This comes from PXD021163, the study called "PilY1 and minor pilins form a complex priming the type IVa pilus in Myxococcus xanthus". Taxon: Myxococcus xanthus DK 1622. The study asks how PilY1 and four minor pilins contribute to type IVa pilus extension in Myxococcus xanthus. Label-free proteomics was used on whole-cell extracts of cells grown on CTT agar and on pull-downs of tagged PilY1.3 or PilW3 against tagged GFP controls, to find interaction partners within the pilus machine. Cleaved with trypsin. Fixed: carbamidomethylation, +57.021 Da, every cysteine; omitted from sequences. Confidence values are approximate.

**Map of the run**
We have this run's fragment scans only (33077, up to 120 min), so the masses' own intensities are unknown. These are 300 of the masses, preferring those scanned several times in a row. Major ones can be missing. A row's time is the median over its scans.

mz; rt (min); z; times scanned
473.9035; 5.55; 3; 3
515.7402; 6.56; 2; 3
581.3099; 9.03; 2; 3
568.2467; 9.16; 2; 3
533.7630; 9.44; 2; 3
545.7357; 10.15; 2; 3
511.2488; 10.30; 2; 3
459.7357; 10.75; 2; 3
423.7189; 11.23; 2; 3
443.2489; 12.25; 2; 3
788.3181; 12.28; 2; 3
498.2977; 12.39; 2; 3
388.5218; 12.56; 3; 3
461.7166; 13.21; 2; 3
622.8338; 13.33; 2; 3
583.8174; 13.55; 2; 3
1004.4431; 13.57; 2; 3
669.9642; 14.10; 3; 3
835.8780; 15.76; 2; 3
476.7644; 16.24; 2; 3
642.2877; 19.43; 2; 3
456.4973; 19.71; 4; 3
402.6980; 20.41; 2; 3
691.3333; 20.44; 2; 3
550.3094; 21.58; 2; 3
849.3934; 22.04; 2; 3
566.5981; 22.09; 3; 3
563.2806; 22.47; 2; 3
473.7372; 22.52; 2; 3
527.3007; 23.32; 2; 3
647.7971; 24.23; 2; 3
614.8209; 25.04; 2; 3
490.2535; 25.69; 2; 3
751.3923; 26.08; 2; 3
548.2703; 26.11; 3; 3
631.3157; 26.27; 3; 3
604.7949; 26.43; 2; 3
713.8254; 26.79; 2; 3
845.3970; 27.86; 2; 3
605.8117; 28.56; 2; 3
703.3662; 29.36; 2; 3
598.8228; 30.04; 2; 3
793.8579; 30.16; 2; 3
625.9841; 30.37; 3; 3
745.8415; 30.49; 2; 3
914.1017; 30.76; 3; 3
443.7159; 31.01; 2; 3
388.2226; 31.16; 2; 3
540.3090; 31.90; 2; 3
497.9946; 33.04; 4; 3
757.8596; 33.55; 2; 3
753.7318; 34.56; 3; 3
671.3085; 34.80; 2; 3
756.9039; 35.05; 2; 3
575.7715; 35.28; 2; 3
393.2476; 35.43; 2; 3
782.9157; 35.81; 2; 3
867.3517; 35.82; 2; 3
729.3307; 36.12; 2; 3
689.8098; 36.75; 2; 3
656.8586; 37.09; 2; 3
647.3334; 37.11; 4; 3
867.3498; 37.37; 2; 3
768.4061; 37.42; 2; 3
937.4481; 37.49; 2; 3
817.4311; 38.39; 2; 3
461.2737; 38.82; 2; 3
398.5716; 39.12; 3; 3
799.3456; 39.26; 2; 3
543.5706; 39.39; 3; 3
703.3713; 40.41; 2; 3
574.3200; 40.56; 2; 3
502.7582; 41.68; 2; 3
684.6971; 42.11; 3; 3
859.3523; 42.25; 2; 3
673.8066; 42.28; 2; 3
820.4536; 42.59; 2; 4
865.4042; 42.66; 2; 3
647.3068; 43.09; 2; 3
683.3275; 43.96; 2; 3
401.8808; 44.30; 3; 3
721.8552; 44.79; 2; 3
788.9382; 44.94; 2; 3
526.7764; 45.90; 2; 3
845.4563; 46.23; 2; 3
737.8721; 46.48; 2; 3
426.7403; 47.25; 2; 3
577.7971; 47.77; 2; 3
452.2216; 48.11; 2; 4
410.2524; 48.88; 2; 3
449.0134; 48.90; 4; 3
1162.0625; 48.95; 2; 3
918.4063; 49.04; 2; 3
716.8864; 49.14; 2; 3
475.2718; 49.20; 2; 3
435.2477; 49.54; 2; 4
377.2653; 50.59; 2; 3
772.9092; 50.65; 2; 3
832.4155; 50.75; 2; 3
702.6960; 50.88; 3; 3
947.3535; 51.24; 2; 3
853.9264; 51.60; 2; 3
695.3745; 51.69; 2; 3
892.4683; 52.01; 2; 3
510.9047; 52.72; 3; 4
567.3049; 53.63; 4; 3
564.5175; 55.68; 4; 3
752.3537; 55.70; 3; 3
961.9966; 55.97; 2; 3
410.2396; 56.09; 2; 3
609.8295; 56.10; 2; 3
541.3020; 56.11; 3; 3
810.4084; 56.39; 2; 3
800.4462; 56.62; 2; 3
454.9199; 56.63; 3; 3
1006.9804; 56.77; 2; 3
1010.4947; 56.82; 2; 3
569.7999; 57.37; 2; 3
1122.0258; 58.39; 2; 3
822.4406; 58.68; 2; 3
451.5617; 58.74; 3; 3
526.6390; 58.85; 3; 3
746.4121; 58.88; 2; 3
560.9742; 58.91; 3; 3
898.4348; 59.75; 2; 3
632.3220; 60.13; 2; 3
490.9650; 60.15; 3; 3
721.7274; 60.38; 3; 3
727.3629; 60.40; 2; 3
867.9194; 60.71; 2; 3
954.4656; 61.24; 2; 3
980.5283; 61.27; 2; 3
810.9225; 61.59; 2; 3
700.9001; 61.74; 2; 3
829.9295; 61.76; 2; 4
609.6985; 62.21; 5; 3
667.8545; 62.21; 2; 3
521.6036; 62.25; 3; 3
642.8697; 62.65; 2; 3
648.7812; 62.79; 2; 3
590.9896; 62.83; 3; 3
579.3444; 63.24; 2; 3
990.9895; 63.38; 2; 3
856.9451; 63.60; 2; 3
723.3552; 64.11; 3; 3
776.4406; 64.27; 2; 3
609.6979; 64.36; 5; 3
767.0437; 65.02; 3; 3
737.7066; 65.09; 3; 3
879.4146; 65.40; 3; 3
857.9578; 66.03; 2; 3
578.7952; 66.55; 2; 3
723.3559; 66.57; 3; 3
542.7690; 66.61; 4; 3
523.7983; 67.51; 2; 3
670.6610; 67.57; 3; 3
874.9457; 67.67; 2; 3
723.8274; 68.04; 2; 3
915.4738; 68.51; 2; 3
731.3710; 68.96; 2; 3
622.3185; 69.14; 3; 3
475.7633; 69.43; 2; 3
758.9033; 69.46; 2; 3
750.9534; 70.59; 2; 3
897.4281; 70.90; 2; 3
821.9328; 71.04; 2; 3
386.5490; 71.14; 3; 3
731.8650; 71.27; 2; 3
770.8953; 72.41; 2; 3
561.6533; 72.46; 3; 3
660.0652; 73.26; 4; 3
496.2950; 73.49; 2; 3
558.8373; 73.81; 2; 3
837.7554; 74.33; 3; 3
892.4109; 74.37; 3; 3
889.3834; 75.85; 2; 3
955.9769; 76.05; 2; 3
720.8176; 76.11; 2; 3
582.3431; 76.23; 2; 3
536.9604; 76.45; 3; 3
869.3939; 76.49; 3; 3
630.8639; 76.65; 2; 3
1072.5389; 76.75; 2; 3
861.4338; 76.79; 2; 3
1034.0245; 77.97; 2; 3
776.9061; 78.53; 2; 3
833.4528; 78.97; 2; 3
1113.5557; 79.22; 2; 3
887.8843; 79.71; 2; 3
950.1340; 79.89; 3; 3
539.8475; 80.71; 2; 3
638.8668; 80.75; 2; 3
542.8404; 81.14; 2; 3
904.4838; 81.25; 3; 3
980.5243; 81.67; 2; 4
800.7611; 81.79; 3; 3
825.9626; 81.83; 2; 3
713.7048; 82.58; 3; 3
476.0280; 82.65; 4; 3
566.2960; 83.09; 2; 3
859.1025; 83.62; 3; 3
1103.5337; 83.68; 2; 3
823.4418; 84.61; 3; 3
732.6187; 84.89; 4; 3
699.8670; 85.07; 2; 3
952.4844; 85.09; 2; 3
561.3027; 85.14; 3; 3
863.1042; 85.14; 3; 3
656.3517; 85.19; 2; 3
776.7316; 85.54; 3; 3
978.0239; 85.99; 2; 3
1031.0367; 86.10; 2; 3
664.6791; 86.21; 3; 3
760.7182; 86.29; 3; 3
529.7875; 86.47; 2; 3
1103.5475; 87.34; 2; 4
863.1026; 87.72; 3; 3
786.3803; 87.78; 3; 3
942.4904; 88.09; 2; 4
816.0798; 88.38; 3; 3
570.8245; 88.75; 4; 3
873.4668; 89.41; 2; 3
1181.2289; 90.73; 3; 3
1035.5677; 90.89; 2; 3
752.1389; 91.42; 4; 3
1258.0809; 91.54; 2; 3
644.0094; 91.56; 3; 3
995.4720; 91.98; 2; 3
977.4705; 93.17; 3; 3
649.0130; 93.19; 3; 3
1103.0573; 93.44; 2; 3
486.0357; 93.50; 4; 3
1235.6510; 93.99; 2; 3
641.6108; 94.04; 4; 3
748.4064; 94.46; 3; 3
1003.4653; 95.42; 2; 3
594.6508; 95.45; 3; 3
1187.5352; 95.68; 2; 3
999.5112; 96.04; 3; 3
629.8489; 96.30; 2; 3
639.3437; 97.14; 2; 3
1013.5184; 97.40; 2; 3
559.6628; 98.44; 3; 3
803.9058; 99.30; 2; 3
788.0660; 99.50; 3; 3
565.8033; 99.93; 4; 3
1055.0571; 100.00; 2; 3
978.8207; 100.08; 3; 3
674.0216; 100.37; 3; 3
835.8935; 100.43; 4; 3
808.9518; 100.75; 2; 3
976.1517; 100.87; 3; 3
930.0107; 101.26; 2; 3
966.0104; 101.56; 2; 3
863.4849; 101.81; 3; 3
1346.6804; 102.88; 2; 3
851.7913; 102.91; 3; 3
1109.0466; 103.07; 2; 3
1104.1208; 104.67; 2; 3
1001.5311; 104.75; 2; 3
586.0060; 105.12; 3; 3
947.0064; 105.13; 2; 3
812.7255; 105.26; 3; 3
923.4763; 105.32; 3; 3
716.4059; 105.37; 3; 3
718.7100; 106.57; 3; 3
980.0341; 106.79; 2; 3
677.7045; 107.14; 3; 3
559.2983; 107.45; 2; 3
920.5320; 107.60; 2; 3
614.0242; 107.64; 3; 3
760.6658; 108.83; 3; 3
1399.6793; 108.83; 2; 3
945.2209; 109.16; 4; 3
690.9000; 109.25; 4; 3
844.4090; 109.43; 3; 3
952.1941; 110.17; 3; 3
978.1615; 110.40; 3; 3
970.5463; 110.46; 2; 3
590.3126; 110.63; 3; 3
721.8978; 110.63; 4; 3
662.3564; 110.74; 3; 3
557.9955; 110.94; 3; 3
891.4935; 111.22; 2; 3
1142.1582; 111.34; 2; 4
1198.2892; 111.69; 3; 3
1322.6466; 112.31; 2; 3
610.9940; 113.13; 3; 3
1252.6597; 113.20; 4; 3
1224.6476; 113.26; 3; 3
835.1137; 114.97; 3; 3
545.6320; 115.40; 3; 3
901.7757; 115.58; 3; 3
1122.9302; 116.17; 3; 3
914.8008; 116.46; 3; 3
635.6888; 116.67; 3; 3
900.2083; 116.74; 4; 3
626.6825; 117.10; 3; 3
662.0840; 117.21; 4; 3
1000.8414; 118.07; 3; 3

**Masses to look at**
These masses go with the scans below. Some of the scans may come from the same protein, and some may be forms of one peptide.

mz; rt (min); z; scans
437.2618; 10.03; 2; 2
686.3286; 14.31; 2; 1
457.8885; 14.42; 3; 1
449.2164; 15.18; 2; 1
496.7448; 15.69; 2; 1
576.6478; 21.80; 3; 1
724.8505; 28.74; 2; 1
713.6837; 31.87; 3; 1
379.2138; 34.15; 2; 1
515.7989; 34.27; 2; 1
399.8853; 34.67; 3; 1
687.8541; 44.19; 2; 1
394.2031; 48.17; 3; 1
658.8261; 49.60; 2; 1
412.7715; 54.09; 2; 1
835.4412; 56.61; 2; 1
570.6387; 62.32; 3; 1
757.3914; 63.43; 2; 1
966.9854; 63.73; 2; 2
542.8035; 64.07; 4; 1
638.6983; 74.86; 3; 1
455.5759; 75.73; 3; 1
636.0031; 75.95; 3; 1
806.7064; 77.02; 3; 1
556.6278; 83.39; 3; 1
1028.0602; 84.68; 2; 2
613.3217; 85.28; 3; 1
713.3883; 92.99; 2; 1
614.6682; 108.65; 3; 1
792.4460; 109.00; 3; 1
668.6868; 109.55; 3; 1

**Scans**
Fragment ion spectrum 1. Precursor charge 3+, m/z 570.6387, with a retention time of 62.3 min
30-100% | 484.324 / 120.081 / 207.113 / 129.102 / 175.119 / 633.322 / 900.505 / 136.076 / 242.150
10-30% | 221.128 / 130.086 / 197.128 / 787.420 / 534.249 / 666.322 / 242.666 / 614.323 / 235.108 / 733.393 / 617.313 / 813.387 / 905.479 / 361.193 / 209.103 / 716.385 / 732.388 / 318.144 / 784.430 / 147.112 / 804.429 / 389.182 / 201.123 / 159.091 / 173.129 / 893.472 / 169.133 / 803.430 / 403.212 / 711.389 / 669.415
Putative IDs:
1) GSDVAHVFIDGQPVLR - 90%
Protein: Amidohydrolase domain protein (MXAN_5705, Q1D0I0)
Annotated peaks: {"y1": 175.119, "y4": 484.324, "y4(2+)": 242.666, "y7": 784.430, "b7": 666.322, "b8": 813.387, "imm. F": 120.081}
Looks chimeric with: SFTAVVMPMR, 2+, precursor 569.79. Ions: b2 235.108, y3 403.212, y4 534.249, y5 633.322, y6 732.388, y7 803.430

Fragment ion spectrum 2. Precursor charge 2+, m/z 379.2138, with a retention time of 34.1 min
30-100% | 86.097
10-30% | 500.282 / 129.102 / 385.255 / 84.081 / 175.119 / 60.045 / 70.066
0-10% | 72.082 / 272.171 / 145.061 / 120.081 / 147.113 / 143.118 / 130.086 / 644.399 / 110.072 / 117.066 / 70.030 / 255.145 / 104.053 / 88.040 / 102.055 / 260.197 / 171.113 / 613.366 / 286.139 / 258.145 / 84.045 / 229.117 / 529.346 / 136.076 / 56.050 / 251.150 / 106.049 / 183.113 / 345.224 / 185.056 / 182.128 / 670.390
Putative IDs:
1) SGLDIPR - 99%
Protein: Ribosomal protein S6 modification protein (rimK, Q1DFE7)
Annotated peaks: {"y1": 175.119, "y2": 272.171, "y3": 385.255, "y4": 500.282, "y5": 613.366, "y6": 670.390, "b2": 145.061, "b3": 258.145, "y2-NH3": 255.145, "a1": 60.045, "a2": 117.066, "int. GL-CO": 143.118, "int. GL": 171.113, "int. LD": 229.117, "int. GLD": 286.139, "imm. P": 70.066, "imm. L/I": 86.097, "imm. D": 88.040}

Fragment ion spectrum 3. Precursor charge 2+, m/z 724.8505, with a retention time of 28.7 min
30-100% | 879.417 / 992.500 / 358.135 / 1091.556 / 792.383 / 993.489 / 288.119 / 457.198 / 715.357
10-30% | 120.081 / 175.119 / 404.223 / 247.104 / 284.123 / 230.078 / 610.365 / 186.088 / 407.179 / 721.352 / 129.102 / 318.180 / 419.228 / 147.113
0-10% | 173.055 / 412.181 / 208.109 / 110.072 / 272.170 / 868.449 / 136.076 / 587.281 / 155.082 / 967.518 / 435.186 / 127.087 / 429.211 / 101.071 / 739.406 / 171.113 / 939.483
Putative IDs:
1) DGGQVLSATTDASAR - 99%
Protein: HEAT repeat domain-containing protein (MXAN_7309, Q1CW01)
Annotated peaks: {"y1": 175.119, "y4": 404.223, "y7": 721.352, "y8": 792.383, "y9": 879.417, "y10": 992.500, "y11": 1091.556, "b2": 173.055, "b3": 230.078, "b4": 358.135, "b5": 457.198, "a5": 429.211, "int. GQ": 186.088, "int. TDA": 288.119, "imm. Q": 101.071}
Looks chimeric with: QPGPEAEEPVAAPR, 2+, precursor 724.36. Ions: y2 272.170, y6 610.365, y7 739.406, y8 868.449, y9 939.483

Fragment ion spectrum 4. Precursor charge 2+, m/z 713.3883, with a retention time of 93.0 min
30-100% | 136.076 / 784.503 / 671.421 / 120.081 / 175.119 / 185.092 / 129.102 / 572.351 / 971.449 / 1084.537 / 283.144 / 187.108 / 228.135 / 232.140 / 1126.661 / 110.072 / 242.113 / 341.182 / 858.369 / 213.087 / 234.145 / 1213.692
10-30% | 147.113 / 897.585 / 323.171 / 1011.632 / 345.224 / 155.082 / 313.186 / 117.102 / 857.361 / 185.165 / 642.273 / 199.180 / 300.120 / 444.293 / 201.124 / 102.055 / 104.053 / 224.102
Putative IDs:
1) DPSDNLLVQVLGR - 99%
Protein: JmjC domain protein (MXAN_4409, Q1D443)
Annotated peaks: {"y1": 175.119, "y2": 232.140, "y3": 345.224, "y4": 444.293, "y5": 572.351, "y6": 671.421, "y7": 784.503, "y8": 897.585, "y9": 1011.632, "y10": 1126.661, "y11": 1213.692, "b2": 213.087, "b3": 300.120, "b6": 642.273, "a2": 185.092, "int. NL": 228.135}

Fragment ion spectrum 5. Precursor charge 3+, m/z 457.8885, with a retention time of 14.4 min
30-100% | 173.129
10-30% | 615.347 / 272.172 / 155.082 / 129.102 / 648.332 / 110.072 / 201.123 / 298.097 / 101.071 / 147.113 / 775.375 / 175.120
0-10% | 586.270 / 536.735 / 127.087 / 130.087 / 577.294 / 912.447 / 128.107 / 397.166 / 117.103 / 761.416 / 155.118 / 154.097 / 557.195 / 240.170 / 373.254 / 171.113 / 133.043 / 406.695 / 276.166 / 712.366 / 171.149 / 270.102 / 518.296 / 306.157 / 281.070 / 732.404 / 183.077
Putative IDs:
1) TVVCHCPGSNLK - 99%
Protein: Amidohydrolase domain protein (MXAN_5705, Q1D0I0)
Annotated peaks: {"y1": 147.113, "y5": 518.296, "y6": 615.347, "y7": 775.375, "y8": 912.447, "y9(2+)": 536.735, "y10(2+)": 586.270, "b2": 201.123, "y1-H2O": 129.102, "y1-NH3": 130.087, "a2": 173.129, "int. PG-CO": 127.087, "int. PG": 155.082, "int. CH-CO": 270.102, "int. CH": 298.097, "int. VCH": 397.166, "int. VCHC": 557.195, "imm. H": 110.072, "imm. C(cam)": 133.043}

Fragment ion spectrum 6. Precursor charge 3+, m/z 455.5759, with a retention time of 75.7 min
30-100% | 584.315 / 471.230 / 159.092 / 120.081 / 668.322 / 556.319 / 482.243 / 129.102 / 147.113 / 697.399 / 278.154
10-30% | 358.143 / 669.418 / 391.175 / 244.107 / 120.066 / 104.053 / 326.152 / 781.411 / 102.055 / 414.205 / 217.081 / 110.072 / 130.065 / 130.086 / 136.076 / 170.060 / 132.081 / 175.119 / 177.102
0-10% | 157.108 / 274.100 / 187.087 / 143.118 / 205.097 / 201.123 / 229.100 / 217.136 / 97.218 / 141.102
Putative IDs:
1) RQEGLLWGFMK - 99%
Protein: HEAT repeat domain-containing protein (MXAN_7309, Q1CW01)
Annotated peaks: {"y1": 147.113, "y2": 278.154, "y4": 482.243, "y5": 668.322, "y6": 781.411, "b3": 414.205, "b4": 471.230, "b5": 584.315, "b6": 697.399, "y1-H2O": 129.102, "y1-NH3": 130.086, "y5-NH3(2+)": 326.152, "a5": 556.319, "int. GF-CO": 177.102, "int. GF": 205.097, "int. WG": 244.107, "int. WGF": 391.175, "imm. E": 102.055, "imm. M": 104.053, "imm. F": 120.081, "imm. W": 159.092}

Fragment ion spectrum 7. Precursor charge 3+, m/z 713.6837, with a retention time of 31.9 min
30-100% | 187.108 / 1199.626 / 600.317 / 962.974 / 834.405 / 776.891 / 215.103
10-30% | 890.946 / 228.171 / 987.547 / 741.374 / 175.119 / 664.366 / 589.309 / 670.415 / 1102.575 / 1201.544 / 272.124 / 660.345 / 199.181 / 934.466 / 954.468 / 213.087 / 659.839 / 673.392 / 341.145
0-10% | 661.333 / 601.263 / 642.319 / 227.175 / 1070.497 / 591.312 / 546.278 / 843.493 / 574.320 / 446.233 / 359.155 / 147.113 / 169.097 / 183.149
Putative IDs:
1) DVGSLDAYQVHHRPYPER - 99%
Protein: JmjC domain protein (MXAN_4409, Q1D443)
Annotated peaks: {"y1": 175.119, "y5": 661.333, "y8(2+)": 546.278, "y10(2+)": 659.839, "y11(2+)": 741.374, "y12(2+)": 776.891, "y13(2+)": 834.405, "y14(2+)": 890.946, "y15(2+)": 934.466, "y16(2+)": 962.974, "y16(3+)": 642.319, "b2": 215.103, "b3": 272.124, "b4": 359.155, "y16-NH3(2+)": 954.468, "b4-H2O": 341.145, "a2": 187.108, "y10(2+) M+1": 660.345}
Looks chimeric with: VKPDGSGIVQEGLK, 2+, precursor 713.90. Ions: y1 147.113, b2 228.171, y5 574.320, y6 673.392, y8 843.493, y10 987.547, y11 1102.575, y12 1199.626

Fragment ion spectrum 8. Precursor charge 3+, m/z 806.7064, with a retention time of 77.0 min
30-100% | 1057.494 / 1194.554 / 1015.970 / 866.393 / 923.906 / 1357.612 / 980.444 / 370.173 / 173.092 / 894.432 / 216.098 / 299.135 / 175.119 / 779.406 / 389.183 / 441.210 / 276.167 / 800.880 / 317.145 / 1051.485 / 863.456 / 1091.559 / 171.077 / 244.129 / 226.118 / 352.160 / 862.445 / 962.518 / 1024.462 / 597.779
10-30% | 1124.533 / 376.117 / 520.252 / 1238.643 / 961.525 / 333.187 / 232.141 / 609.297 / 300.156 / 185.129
Putative IDs:
1) SGATAALDMGSVYHYDAVFESAR - 99%
Protein: Amidohydrolase domain protein (MXAN_5705, Q1D0I0)
Annotated peaks: {"y1": 175.119, "y3": 333.187, "y5": 609.297, "y7": 779.406, "y8": 894.432, "y9": 1057.494, "y10": 1194.554, "y10(2+)": 597.779, "y11": 1357.612, "y14(2+)": 800.880, "y15(2+)": 866.393, "y16(2+)": 923.906, "y17(2+)": 980.444, "y18(2+)": 1015.970, "y19(2+)": 1051.485, "b3": 216.098, "b4": 317.145, "b4-H2O": 299.135, "b5-H2O": 370.173, "b6-H2O": 441.210, "int. AT": 173.092, "int. AL": 185.129, "int. ATA-H2O": 226.118, "int. ATA": 244.129, "int. ALD": 300.156}

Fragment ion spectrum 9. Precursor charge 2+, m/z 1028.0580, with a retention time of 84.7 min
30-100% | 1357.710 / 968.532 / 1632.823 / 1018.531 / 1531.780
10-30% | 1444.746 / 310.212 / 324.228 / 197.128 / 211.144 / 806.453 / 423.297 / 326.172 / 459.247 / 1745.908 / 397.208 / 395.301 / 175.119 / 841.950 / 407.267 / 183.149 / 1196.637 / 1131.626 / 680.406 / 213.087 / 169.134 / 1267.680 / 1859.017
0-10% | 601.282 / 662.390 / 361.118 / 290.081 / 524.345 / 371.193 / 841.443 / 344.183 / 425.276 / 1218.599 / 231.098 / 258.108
Putative IDs:
1) VPLLTSSPELPDYAVQVAR - 99%
Protein: Serine/threonine protein kinase (MXAN_1297, Q1DCR9)
Annotated peaks: {"y1": 175.119, "y7": 806.453, "y9": 1018.531, "y10": 1131.626, "y12": 1357.710, "y13": 1444.746, "y14": 1531.780, "y15": 1632.823, "y16": 1745.908, "b2": 197.128, "b3": 310.212, "b4": 423.297, "b5": 524.345, "a2": 169.134, "a4": 395.301, "int. PL-CO": 183.149, "int. PL": 211.144, "int. PD": 213.087, "int. PLL": 324.228, "int. LPD": 326.172, "int. PLLT": 425.276}

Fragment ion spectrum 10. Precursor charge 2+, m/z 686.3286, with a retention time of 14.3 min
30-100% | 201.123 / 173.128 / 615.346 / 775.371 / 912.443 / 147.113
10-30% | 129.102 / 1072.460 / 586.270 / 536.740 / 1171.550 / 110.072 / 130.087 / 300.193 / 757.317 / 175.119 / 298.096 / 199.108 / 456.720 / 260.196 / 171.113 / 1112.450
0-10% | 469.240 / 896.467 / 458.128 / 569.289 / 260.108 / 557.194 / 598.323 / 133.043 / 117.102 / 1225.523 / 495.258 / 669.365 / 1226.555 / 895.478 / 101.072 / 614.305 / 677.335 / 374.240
The same neutral mass as scan 5, in a different charge state and at about the same time. The peaks in common include that scan's b2, y1, y6, y7, y8, y9(2+) and y10(2+).
Putative IDs:
1) TVVCHCPGSNLK - 99%
Protein: Amidohydrolase domain protein (MXAN_5705, Q1D0I0)
Annotated peaks: {"y1": 147.113, "y2": 260.196, "y3": 374.240, "y6": 615.346, "y7": 775.371, "y8": 912.443, "y8(2+)": 456.720, "y9": 1072.460, "y9(2+)": 536.740, "y10": 1171.550, "y10(2+)": 586.270, "b2": 201.123, "b3": 300.193, "b6": 757.317, "b10": 1112.450, "b11": 1225.523, "y1-H2O": 129.102, "y1-NH3": 130.087, "y6-NH3": 598.323, "a2": 173.128, "prec-H2O(2+)": 677.335, "int. VC": 260.108, "int. CH": 298.096, "int. CHC": 458.128, "int. PGSNL": 469.240, "int. VCHC": 557.194, "imm. H": 110.072, "imm. C(cam)": 133.043}

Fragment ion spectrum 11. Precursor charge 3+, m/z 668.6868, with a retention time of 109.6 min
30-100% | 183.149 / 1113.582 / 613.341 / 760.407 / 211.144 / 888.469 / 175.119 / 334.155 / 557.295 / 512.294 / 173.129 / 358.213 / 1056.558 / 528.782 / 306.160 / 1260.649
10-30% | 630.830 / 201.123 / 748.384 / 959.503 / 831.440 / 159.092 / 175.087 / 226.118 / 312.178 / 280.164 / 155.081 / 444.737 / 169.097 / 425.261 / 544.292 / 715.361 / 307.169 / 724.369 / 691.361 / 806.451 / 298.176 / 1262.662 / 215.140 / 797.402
Putative IDs:
1) LSPIFWFGPAGAFTSLHR - 99%
Protein: JmjC domain protein (MXAN_4409, Q1D443)
Annotated peaks: {"y1": 175.119, "y2": 312.178, "y3": 425.261, "y4": 512.294, "y5": 613.341, "y6": 760.407, "y7": 831.440, "y8": 888.469, "y8(2+)": 444.737, "y9": 959.503, "y10": 1056.558, "y10(2+)": 528.782, "y11": 1113.582, "y11(2+)": 557.295, "y12": 1260.649, "y12(2+)": 630.830, "y14(2+)": 797.402, "b2": 201.123, "b3": 298.176, "y13-NH3(2+)": 715.361, "b3-H2O": 280.164, "a2": 173.129, "int. GP": 155.081, "int. PA": 169.097, "int. PI-CO": 183.149, "int. PI": 211.144, "int. GPA": 226.118, "int. FW-CO": 306.160, "int. FW": 334.155, "int. PIF": 358.213, "int. PIFW": 544.292, "int. PIFWF": 691.361, "int. PIFWFG": 748.384, "imm. W": 159.092}

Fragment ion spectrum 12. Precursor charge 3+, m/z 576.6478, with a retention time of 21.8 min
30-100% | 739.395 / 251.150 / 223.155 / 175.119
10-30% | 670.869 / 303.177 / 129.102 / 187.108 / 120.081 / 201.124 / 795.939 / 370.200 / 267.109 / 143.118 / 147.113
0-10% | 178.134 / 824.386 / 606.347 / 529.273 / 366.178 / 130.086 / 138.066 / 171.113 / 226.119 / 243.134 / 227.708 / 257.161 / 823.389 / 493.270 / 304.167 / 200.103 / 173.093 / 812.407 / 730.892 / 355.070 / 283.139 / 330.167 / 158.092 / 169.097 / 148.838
Putative IDs:
1) HLHEVVALGSRPEQR - 99%
Protein: HEAT repeat domain-containing protein (MXAN_7309, Q1CW01)
Annotated peaks: {"y1": 175.119, "y2": 303.177, "y4": 529.273, "y11(2+)": 606.347, "y12(2+)": 670.869, "y13(2+)": 739.395, "y13(3+)": 493.270, "y14(2+)": 795.939, "b2": 251.150, "y1-NH3": 158.092, "y7-NH3": 812.407, "b3-H2O": 370.200, "a2": 223.155, "int. VA-CO": 143.118, "int. VA": 171.113, "int. HE": 267.109, "int. HEV": 366.178}

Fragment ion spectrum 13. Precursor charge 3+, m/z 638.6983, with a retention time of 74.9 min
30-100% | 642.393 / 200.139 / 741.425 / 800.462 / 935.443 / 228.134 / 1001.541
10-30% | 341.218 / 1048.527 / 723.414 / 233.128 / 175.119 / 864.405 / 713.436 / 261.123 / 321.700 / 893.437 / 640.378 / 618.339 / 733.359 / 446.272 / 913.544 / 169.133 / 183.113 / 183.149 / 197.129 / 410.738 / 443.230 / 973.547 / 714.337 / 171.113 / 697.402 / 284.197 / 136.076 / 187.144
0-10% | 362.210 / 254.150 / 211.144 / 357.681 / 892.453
Putative IDs:
1) RQELLTPYLSAPVITGR - 99%
Protein: HEAT repeat domain-containing protein (MXAN_7309, Q1CW01)
Annotated peaks: {"y1": 175.119, "y4": 446.272, "y6": 642.393, "y6(2+)": 321.700, "y7": 713.436, "y8": 800.462, "y9": 913.544, "b5": 640.378, "b6": 741.425, "b8": 1001.541, "b6-H2O": 723.414, "b6-H2O(2+)": 362.210, "b7-H2O(2+)": 410.738, "a8": 973.547, "int. PV-CO": 169.133, "int. PV": 197.129, "int. PY-CO": 233.128, "int. PY": 261.123, "imm. Y": 136.076}

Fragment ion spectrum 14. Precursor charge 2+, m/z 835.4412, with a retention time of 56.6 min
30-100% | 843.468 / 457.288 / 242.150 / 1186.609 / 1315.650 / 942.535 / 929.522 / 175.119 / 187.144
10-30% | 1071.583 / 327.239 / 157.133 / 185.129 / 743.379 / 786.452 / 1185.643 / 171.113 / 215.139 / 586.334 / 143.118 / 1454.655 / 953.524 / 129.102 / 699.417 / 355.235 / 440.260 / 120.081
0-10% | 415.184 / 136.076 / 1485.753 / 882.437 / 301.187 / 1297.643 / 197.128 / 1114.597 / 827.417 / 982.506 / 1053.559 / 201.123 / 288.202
Putative IDs:
1) ALGLEDEVGSLEPGKR - 99%
Protein: Amidohydrolase domain protein (MXAN_5705, Q1D0I0)
Annotated peaks: {"y1": 175.119, "y4": 457.288, "y5": 586.334, "y6": 699.417, "y7": 786.452, "y8": 843.468, "y9": 942.535, "y10": 1071.583, "y11": 1186.609, "y12": 1315.650, "y14": 1485.753, "y14(2+)": 743.379, "b2": 185.129, "b3": 242.150, "b4": 355.235, "b8": 827.417, "y4-NH3": 440.260, "y10-H2O": 1053.559, "y12-H2O": 1297.643, "a2": 157.133, "a4": 327.239, "int. LG-CO": 143.118, "int. LG": 171.113, "int. SL": 201.123, "int. GLED": 415.184}

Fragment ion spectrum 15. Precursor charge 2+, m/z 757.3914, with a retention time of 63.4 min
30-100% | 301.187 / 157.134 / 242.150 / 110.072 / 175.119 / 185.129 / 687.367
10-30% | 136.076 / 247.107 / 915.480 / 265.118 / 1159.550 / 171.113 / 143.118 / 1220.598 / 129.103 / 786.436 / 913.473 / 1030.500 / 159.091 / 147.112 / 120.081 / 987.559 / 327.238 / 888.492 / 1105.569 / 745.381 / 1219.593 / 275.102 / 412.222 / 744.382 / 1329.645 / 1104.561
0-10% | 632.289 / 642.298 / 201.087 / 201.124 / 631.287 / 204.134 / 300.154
Against scan 14, the neutral mass is about 156.10 Da lighter. Shared peaks include that scan's b2 and b3. Moved by the same mass: scan 14's y4 to 301.187 (y3 here), y8 to 687.367 (y7 here), y9 to 786.436 (y8 here), y10 to 915.480 (y9 here), y11 to 1030.500 (y10 here).
Putative IDs:
1) ALGLEDEVGSLEPGK - 99%
Protein: Amidohydrolase domain protein (MXAN_5705, Q1D0I0)
Annotated peaks: {"y1": 147.112, "y2": 204.134, "y3": 301.187, "y7": 687.367, "y8": 786.436, "y9": 915.480, "y10": 1030.500, "y11": 1159.550, "y13": 1329.645, "b2": 185.129, "b3": 242.150, "y1-H2O": 129.103, "y4-H2O": 412.222, "a2": 157.134, "int. LG-CO": 143.118, "int. LG": 171.113, "int. SL": 201.124, "int. GLE": 300.154}

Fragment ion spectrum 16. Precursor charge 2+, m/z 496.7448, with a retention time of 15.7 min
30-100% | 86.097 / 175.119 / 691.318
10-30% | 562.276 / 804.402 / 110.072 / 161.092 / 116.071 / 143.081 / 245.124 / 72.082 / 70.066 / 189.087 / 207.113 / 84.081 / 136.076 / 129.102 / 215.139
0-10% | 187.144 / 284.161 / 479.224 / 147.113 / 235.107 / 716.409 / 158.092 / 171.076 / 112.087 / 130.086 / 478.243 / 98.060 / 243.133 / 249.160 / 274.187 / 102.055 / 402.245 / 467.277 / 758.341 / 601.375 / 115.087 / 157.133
Putative IDs:
1) STLECQVR - 99%
Protein: JmjC domain protein (MXAN_4409, Q1D443)
Annotated peaks: {"y1": 175.119, "y2": 274.187, "y3": 402.245, "y4": 562.276, "y5": 691.318, "y6": 804.402, "b2": 189.087, "y1-NH3": 158.092, "b2-H2O": 171.076, "b3-H2O": 284.161, "a2": 161.092, "int. TL-CO": 187.144, "int. TL": 215.139, "int. LE": 243.133, "imm. V": 72.082, "imm. L/I": 86.097, "imm. E": 102.055, "imm. R-NH3": 112.087}

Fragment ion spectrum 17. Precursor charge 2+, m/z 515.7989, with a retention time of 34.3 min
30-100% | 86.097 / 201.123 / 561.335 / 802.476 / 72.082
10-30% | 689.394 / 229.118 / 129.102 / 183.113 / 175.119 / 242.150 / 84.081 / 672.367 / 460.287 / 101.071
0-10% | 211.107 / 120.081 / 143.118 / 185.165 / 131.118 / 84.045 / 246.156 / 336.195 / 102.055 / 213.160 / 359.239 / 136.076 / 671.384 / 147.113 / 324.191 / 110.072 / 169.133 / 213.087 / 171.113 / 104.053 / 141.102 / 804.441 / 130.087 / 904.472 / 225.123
Putative IDs:
1) EVLQTTLAR - 99%
Protein: JmjC domain protein (MXAN_4409, Q1D443)
Annotated peaks: {"y1": 175.119, "y2": 246.156, "y3": 359.239, "y4": 460.287, "y5": 561.335, "y6": 689.394, "y7": 802.476, "b2": 229.118, "y6-H2O": 671.384, "y6-H2O(2+)": 336.195, "b2-H2O": 211.107, "b3-H2O": 324.191, "a1": 102.055, "a2": 201.123, "int. VL-CO": 185.165, "int. VL": 213.160, "int. LQ": 242.150, "imm. V": 72.082, "imm. E-H2O": 84.045, "imm. L/I": 86.097, "imm. Q": 101.071}

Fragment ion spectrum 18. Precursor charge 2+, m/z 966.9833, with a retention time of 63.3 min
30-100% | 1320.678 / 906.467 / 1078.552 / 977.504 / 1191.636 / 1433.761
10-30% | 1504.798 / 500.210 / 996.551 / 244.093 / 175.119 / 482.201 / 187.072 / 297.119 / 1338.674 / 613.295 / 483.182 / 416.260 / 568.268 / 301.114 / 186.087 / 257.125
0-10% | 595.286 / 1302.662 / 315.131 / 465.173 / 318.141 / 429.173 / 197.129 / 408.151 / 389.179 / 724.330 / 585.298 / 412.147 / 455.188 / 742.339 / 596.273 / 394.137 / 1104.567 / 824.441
Putative IDs:
1) GGEGQAIELTAPYTEAAVR - 99%
Protein: Ribosomal protein S6 modification protein (rimK, Q1DFE7)
Annotated peaks: {"y1": 175.119, "y4": 416.260, "y8": 906.467, "y9": 977.504, "y10": 1078.552, "y11": 1191.636, "y12": 1320.678, "y13": 1433.761, "y14": 1504.798, "b3": 244.093, "b4": 301.114, "b5": 429.173, "b6": 500.210, "b7": 613.295, "b8": 742.339, "y12-H2O": 1302.662, "b5-NH3": 412.147, "b6-H2O": 482.201, "b6-NH3": 483.182, "b7-H2O": 595.286, "b7-NH3": 596.273, "b8-H2O": 724.330, "a7": 585.298, "int. GQ": 186.087, "int. GE": 187.072, "int. GQA": 257.125, "int. EGQ-H2O": 297.119, "int. EGQ": 315.131}

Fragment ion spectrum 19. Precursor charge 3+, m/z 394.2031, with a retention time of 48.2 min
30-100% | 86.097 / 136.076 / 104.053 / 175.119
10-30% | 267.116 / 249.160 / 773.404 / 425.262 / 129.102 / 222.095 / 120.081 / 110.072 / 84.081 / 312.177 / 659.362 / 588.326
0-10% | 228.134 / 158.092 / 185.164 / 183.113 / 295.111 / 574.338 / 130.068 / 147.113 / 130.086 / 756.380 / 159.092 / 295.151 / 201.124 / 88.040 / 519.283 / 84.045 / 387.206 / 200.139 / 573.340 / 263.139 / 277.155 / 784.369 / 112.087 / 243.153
Putative IDs:
1) MYLNAYLHR - 99%
Protein: HEAT repeat domain-containing protein (MXAN_7309, Q1CW01)
Annotated peaks: {"y1": 175.119, "y2": 312.177, "y3": 425.262, "y4": 588.326, "y5": 659.362, "y6": 773.404, "y6(2+)": 387.206, "b2": 295.111, "y1-NH3": 158.092, "y2-NH3": 295.151, "y6-NH3": 756.380, "a2": 267.116, "int. LN-CO": 200.139, "int. LN": 228.134, "int. YL-CO": 249.160, "int. YL": 277.155, "imm. L/I": 86.097, "imm. M": 104.053, "imm. H": 110.072, "imm. R-NH3": 112.087, "imm. Y": 136.076}

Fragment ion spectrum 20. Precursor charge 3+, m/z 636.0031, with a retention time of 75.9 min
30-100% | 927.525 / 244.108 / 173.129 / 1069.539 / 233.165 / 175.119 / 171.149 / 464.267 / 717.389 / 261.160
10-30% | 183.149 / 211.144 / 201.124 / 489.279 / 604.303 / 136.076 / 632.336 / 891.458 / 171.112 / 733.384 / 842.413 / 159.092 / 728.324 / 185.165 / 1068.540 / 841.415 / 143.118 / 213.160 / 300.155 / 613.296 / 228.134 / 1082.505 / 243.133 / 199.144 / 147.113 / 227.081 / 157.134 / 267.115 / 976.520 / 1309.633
Putative IDs:
1) VVGLEVAGVDMLEGHAGPR - 60%
2) none of these - 40%
Protein: Ribosomal protein S6 modification protein (rimK, Q1DFE7), if the peptide is right
Annotated peaks: {"y1": 175.119, "y10": 1082.505, "y13": 1309.633, "b2": 199.144, "a2": 171.149}

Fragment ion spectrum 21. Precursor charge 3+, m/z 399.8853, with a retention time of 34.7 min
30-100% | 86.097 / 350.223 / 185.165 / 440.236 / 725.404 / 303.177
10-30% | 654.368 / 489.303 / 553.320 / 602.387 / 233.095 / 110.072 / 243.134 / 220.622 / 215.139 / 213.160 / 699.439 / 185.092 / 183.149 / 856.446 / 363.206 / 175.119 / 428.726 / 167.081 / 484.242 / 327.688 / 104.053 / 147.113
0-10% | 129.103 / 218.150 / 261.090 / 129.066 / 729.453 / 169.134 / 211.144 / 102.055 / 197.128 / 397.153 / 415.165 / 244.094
Putative IDs:
1) VLEMATLHGAR - 99%
Protein: Amidohydrolase domain protein (MXAN_5705, Q1D0I0)
Annotated peaks: {"y1": 175.119, "y3": 303.177, "y4": 440.236, "y4(2+)": 220.622, "y5": 553.320, "y6": 654.368, "y6(2+)": 327.688, "y7": 725.404, "y7(2+)": 363.206, "y8": 856.446, "y8(2+)": 428.726, "b2": 213.160, "y9-H2O(2+)": 484.242, "a2": 185.165, "int. GA": 129.066, "int. TL-H2O": 197.128, "int. TL": 215.139, "int. EM-CO": 233.095, "int. LE": 243.134, "int. EM": 261.090, "imm. L/I": 86.097, "imm. E": 102.055, "imm. M": 104.053, "imm. H": 110.072}

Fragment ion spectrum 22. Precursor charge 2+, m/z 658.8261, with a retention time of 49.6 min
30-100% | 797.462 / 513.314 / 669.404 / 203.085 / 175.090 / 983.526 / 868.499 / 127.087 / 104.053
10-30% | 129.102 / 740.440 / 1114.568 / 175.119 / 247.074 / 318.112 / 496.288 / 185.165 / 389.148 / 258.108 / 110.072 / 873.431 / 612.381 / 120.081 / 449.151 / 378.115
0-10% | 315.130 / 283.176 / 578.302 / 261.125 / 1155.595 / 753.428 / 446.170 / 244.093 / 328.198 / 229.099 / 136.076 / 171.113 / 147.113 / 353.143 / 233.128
Putative IDs:
1) AMMDAGAGVPAGLR - 99%
Protein: Amidohydrolase domain protein (MXAN_5705, Q1D0I0)
Annotated peaks: {"y1": 175.119, "y5": 513.314, "y6": 612.381, "y7": 669.404, "y8": 740.440, "y9": 797.462, "y10": 868.499, "y11": 983.526, "y12": 1114.568, "b2": 203.085, "b4": 449.151, "y3-NH3": 328.198, "y5-NH3": 496.288, "a2": 175.090, "int. GL": 171.113, "int. DAG": 244.093, "int. MD": 247.074, "int. DAGA": 315.130, "int. MDA": 318.112, "int. MMD": 378.115, "imm. M": 104.053}

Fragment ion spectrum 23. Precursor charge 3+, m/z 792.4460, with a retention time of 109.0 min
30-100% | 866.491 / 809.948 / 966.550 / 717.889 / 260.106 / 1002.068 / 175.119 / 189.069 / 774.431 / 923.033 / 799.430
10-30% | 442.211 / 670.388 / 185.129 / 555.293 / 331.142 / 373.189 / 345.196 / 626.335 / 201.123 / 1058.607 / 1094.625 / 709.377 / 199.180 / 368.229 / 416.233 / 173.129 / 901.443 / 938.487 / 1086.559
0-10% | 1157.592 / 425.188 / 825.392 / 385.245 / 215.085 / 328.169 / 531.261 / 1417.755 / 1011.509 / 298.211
Putative IDs:
1) GMALASLLAIPGLRPDEPALVDR - 99%
Protein: HEAT repeat domain-containing protein (MXAN_7309, Q1CW01)
Annotated peaks: {"y1": 175.119, "y6": 670.388, "y7": 799.430, "y9": 1011.509, "y13(2+)": 717.889, "y14(2+)": 774.431, "y15(2+)": 809.948, "y16(2+)": 866.491, "y17(2+)": 923.033, "y18(2+)": 966.550, "y19(2+)": 1002.068, "y20(2+)": 1058.607, "b2": 189.069, "b3": 260.106, "b4": 373.189, "b6": 531.261, "y13-NH3": 1417.755, "y13-NH3(2+)": 709.377, "b7-H2O": 626.335, "a4": 345.196, "int. SL-CO": 173.129, "int. AL": 185.129, "int. SL": 201.123, "int. LLA": 298.211, "int. LASL": 385.245}

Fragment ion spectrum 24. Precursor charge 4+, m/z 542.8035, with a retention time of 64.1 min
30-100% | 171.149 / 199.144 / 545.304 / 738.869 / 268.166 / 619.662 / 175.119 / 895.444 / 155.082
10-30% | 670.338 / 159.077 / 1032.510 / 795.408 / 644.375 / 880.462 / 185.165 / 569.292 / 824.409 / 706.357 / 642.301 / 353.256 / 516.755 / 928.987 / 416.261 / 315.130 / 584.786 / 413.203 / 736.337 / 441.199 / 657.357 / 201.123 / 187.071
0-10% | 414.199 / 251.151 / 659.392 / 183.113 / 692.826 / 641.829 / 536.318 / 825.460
Putative IDs:
1) VVLPGLIHGHLHACQTLFR - 99%
Protein: Amidohydrolase domain protein (MXAN_5705, Q1D0I0)
Annotated peaks: {"y1": 175.119, "y4": 536.318, "y6": 824.409, "y7": 895.444, "y8": 1032.510, "y8(2+)": 516.755, "y10(2+)": 641.829, "y11(2+)": 670.338, "y12(2+)": 738.869, "y13(2+)": 795.408, "y15(2+)": 880.462, "y16(2+)": 928.987, "y16(3+)": 619.662, "y17(3+)": 657.357, "b2": 199.144, "a2": 171.149, "int. PG": 155.082, "int. IH": 251.151, "int. LPG": 268.166}
Looks chimeric with: DAQVLGLSTDSEFVHHAWR, 4+, precursor 542.77. Ions: b2 187.071, b3 315.130, b4 414.199, y4 569.292, y5 706.357

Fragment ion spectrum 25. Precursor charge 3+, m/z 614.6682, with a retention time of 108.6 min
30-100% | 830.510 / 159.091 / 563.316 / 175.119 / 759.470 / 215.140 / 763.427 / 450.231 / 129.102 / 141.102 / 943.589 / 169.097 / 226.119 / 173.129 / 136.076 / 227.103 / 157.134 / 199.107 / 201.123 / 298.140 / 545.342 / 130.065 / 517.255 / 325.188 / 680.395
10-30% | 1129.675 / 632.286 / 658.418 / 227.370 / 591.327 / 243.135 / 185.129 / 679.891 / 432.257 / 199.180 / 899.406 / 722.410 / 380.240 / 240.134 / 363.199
Putative IDs:
1) APEWGATWLATLLKER - 99%
Protein: HEAT repeat domain-containing protein (MXAN_7309, Q1CW01)
Annotated peaks: {"y1": 175.119, "y3": 432.257, "y4": 545.342, "y6": 759.470, "y6(2+)": 380.240, "y7": 830.510, "y8": 943.589, "y9": 1129.675, "y12(2+)": 679.891, "b2": 169.097, "b3": 298.140, "b8": 899.406, "a2": 141.102, "int. LA-CO": 157.134, "int. LA": 185.129, "int. PE-CO": 199.107, "int. TL": 215.140, "int. PE": 227.103, "imm. W": 159.091}
Looks chimeric with: EIPQVLGGLGISILSTSR, 3+, precursor 614.02. Ions: b2 243.135, y3 363.199, y4 450.231, y5 563.316, b6 680.395, y7 763.427

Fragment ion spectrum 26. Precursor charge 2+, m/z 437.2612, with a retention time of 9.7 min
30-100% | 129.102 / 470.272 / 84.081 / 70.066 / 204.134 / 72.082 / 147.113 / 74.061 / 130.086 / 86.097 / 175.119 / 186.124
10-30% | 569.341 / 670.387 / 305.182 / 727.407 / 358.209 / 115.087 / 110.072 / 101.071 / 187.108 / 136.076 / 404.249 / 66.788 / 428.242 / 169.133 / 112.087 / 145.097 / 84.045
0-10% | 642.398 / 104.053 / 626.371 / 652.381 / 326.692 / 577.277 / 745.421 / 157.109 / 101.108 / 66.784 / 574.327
Putative IDs:
1) RVVDVTGK - 99%
Protein: Amidohydrolase domain protein (MXAN_5705, Q1D0I0)
Annotated peaks: {"y1": 147.113, "y2": 204.134, "y3": 305.182, "y4": 404.249, "b4": 470.272, "b5": 569.341, "b6": 670.387, "b7": 727.407, "y1-H2O": 129.102, "y1-NH3": 130.086, "y2-H2O": 186.124, "y2-NH3": 187.108, "b6-H2O": 652.381, "b6-H2O(2+)": 326.692, "a6": 642.398, "imm. V": 72.082, "imm. T": 74.061, "imm. K-NH3": 84.081, "imm. K": 101.108, "imm. R-NH3": 112.087}

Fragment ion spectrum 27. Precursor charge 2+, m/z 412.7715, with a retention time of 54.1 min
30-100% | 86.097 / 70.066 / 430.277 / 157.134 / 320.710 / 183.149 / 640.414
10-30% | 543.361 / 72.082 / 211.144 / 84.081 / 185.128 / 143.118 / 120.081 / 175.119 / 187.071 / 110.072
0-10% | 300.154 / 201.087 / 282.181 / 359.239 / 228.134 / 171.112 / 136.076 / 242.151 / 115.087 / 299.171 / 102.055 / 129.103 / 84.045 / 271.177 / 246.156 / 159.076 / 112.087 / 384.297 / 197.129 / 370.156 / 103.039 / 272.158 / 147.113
Putative IDs:
1) ALPLALAR - 70%
2) AIPIALAR - 30%
Leucine and isoleucine cannot be told apart here.
Protein: HEAT repeat domain-containing protein (MXAN_7309, Q1CW01)
Annotated peaks (top candidate): {"y1": 175.119, "y2": 246.156, "y3": 359.239, "y4": 430.277, "y5": 543.361, "y6": 640.414, "y6(2+)": 320.710, "b2": 185.128, "b3": 282.181, "a2": 157.134, "int. LP-CO": 183.149, "int. LP": 211.144, "imm. P": 70.066, "imm. L/I": 86.097, "imm. R-NH3": 112.087}

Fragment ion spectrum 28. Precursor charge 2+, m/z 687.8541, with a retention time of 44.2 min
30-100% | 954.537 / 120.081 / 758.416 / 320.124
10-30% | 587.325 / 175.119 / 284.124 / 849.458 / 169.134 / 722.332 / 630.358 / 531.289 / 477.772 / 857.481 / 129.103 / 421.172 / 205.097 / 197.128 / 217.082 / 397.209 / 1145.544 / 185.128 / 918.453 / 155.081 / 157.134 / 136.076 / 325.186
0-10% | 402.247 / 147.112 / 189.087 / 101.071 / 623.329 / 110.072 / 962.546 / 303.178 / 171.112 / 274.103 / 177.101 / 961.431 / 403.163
Putative IDs:
1) FGDTPVQVEVQR - 99%
Protein: JmjC domain protein (MXAN_4409, Q1D443)
Annotated peaks: {"y1": 175.119, "y2": 303.178, "y3": 402.247, "y4": 531.289, "y5": 630.358, "y6": 758.416, "y7": 857.481, "y8": 954.537, "y8(2+)": 477.772, "b2": 205.097, "b3": 320.124, "b4": 421.172, "b4-H2O": 403.163, "a2": 177.101, "int. PV-CO": 169.134, "int. DT-CO": 189.087, "int. PV": 197.128, "int. DT": 217.082, "int. GDT": 274.103, "int. PVQ": 325.186, "imm. Q": 101.071, "imm. F": 120.081}

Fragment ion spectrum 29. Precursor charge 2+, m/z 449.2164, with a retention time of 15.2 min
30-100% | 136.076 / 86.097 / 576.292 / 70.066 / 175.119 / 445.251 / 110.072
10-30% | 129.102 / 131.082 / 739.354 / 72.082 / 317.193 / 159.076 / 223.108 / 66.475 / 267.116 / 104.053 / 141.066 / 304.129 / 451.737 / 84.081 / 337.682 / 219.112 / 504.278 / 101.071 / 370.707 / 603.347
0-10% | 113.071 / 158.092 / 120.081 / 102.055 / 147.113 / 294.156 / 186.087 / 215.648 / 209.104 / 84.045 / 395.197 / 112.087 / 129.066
Putative IDs:
1) ASYMQAAR - 99%
Protein: HEAT repeat domain-containing protein (MXAN_7309, Q1CW01)
Annotated peaks: {"y1": 175.119, "y3": 317.193, "y4": 445.251, "y5": 576.292, "y6": 739.354, "b2": 159.076, "y1-NH3": 158.092, "b2-H2O": 141.066, "b3-H2O": 304.129, "a2": 131.082, "imm. Q-NH3": 84.045, "imm. Q": 101.071, "imm. M": 104.053, "imm. R-NH3": 112.087, "imm. Y": 136.076}

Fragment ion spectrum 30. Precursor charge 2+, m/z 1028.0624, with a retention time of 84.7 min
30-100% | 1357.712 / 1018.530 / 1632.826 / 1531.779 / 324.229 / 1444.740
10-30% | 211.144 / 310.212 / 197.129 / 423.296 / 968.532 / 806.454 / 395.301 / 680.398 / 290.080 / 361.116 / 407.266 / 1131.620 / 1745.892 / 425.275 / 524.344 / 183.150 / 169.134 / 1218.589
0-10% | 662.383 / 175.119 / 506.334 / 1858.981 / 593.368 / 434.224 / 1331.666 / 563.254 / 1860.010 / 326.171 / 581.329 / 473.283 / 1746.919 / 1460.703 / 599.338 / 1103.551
Same precursor as scan 9 and at about the same time. The peaks in common include that scan's y7, y9, y10, y12, y13, y14, y15 and y16.
Putative IDs:
1) VPLLTSSPELPDYAVQVAR - 99%
Protein: Serine/threonine protein kinase (MXAN_1297, Q1DCR9)
Annotated peaks: {"y1": 175.119, "y4": 473.283, "y7": 806.454, "y9": 1018.530, "y10": 1131.620, "y12": 1357.712, "y13": 1444.740, "y14": 1531.779, "y15": 1632.826, "y16": 1745.892, "y17": 1858.981, "b2": 197.129, "b3": 310.212, "b4": 423.296, "b5": 524.344, "b5-H2O": 506.334, "b6-H2O": 593.368, "b7-H2O": 680.398, "a2": 169.134, "a4": 395.301, "int. PL-CO": 183.150, "int. PL": 211.144, "int. PLL": 324.229, "int. LPD": 326.171, "int. PLLT": 425.275, "int. PLLTSS": 599.338}

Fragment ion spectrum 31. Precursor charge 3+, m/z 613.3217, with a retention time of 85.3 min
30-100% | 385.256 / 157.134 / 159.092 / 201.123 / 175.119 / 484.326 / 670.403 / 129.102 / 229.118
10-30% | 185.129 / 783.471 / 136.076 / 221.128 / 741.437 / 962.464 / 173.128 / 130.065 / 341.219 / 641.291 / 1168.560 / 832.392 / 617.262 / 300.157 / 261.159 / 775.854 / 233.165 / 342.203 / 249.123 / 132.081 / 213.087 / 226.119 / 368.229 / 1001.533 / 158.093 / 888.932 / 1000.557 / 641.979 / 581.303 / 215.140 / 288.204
Putative IDs:
1) LSQWHWSTAAWVPLR - 99%
Protein: JmjC domain protein (MXAN_4409, Q1D443)
Annotated peaks: {"y1": 175.119, "y2": 288.204, "y3": 385.256, "y4": 484.326, "y5": 670.403, "y6": 741.437, "y9": 1000.557, "b2": 201.123, "b10": 1168.560, "y1-NH3": 158.093, "y3-NH3": 368.229, "a2": 173.128, "imm. W": 159.092}

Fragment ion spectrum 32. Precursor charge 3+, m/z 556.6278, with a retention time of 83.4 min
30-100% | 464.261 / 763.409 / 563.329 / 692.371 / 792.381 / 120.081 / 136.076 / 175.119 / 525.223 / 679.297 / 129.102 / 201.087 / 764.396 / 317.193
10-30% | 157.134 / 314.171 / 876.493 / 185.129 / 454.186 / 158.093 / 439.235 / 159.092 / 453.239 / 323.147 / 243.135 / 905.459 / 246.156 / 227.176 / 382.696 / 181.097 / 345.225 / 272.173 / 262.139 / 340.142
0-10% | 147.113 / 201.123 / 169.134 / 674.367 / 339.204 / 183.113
Putative IDs:
1) MAHNAPGILAEVFAAR - 99%
Protein: HEAT repeat domain-containing protein (MXAN_7309, Q1CW01)
Annotated peaks: {"y1": 175.119, "y2": 246.156, "y3": 317.193, "y4": 464.261, "y5": 563.329, "y6": 692.371, "y7": 763.409, "y8": 876.493, "b3": 340.142, "b4": 454.186, "b5": 525.223, "b7": 679.297, "b8": 792.381, "b9": 905.459, "b9(2+)": 453.239, "y1-NH3": 158.093, "y6-H2O": 674.367, "int. LA-CO": 157.134, "int. LA": 185.129, "int. AE": 201.087, "int. IL": 227.176, "int. LAE": 314.171, "int. AHN": 323.147, "int. APGI": 339.204, "imm. F": 120.081}

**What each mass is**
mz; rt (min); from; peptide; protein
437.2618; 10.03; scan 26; RVVDVTGK; Amidohydrolase domain protein (Q1D0I0)
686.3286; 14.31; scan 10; TVVCHCPGSNLK; Amidohydrolase domain protein (Q1D0I0)
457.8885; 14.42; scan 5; TVVCHCPGSNLK; Amidohydrolase domain protein (Q1D0I0)
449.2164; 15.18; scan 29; ASYMQAAR; HEAT repeat domain-containing protein (Q1CW01)
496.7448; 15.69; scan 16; STLECQVR; JmjC domain protein (Q1D443)
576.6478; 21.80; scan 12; HLHEVVALGSRPEQR; HEAT repeat domain-containing protein (Q1CW01)
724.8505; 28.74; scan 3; DGGQVLSATTDASAR; HEAT repeat domain-containing protein (Q1CW01)
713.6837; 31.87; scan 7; DVGSLDAYQVHHRPYPER; JmjC domain protein (Q1D443)
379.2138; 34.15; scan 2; SGLDIPR; rimK
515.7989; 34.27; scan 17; EVLQTTLAR; JmjC domain protein (Q1D443)
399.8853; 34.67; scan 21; VLEMATLHGAR; Amidohydrolase domain protein (Q1D0I0)
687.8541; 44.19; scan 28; FGDTPVQVEVQR; JmjC domain protein (Q1D443)
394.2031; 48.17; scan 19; MYLNAYLHR; HEAT repeat domain-containing protein (Q1CW01)
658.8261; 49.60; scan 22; AMMDAGAGVPAGLR; Amidohydrolase domain protein (Q1D0I0)
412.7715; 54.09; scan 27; ALPLALAR (I or L uncertain); HEAT repeat domain-containing protein (Q1CW01)
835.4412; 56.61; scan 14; ALGLEDEVGSLEPGKR; Amidohydrolase domain protein (Q1D0I0)
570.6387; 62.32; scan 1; GSDVAHVFIDGQPVLR; Amidohydrolase domain protein (Q1D0I0)
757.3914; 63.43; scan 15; ALGLEDEVGSLEPGK; Amidohydrolase domain protein (Q1D0I0)
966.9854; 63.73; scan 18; GGEGQAIELTAPYTEAAVR; rimK
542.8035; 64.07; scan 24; VVLPGLIHGHLHACQTLFR; Amidohydrolase domain protein (Q1D0I0)
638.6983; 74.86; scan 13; RQELLTPYLSAPVITGR; HEAT repeat domain-containing protein (Q1CW01)
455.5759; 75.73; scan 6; RQEGLLWGFMK; HEAT repeat domain-containing protein (Q1CW01)
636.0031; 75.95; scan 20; VVGLEVAGVDMLEGHAGPR (uncertain); rimK, if the peptide is right
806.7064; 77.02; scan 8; SGATAALDMGSVYHYDAVFESAR; Amidohydrolase domain protein (Q1D0I0)
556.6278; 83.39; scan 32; MAHNAPGILAEVFAAR; HEAT repeat domain-containing protein (Q1CW01)
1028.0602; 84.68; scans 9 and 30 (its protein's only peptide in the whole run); VPLLTSSPELPDYAVQVAR; Serine/threonine protein kinase (Q1DCR9) (rests on one peptide)
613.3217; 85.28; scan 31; LSQWHWSTAAWVPLR; JmjC domain protein (Q1D443)
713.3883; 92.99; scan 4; DPSDNLLVQVLGR; JmjC domain protein (Q1D443)
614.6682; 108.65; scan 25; APEWGATWLATLLKER; HEAT repeat domain-containing protein (Q1CW01)
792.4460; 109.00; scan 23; GMALASLLAIPGLRPDEPALVDR; HEAT repeat domain-containing protein (Q1CW01)
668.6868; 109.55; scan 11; LSPIFWFGPAGAFTSLHR; JmjC domain protein (Q1D443)

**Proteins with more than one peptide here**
- Scans 1, 5, 8, 10, 14, 15, 21, 22, 24 and 26: 9 peptides of Amidohydrolase domain protein (MXAN_5705, Q1D0I0). These scans cover residues 46-72, 114-136, 147-160, 274-285, 343-369 and 399-414 of its 448 residues.
- Scans 2 and 18: 2 peptides of Ribosomal protein S6 modification protein (rimK, Q1DFE7). These scans cover residues 143-149 and 250-268 of its 329 residues. Scan 20 may belong here too.
- Scans 3, 6, 12, 13, 19, 23, 25, 27, 29 and 32: 10 peptides of HEAT repeat domain-containing protein (MXAN_7309, Q1CW01). These scans cover residues 89-103, 133-143, 197-212, 226-234, 397-411, 440-470, 533-548, 732-748 and 1069-1076 of its 1214 residues.
- Scans 4, 7, 11, 16, 17, 28 and 31: 7 peptides of JmjC domain protein (MXAN_4409, Q1D443). These scans cover residues 54-65, 77-85, 114-131, 138-168 and 258-280 of its 288 residues.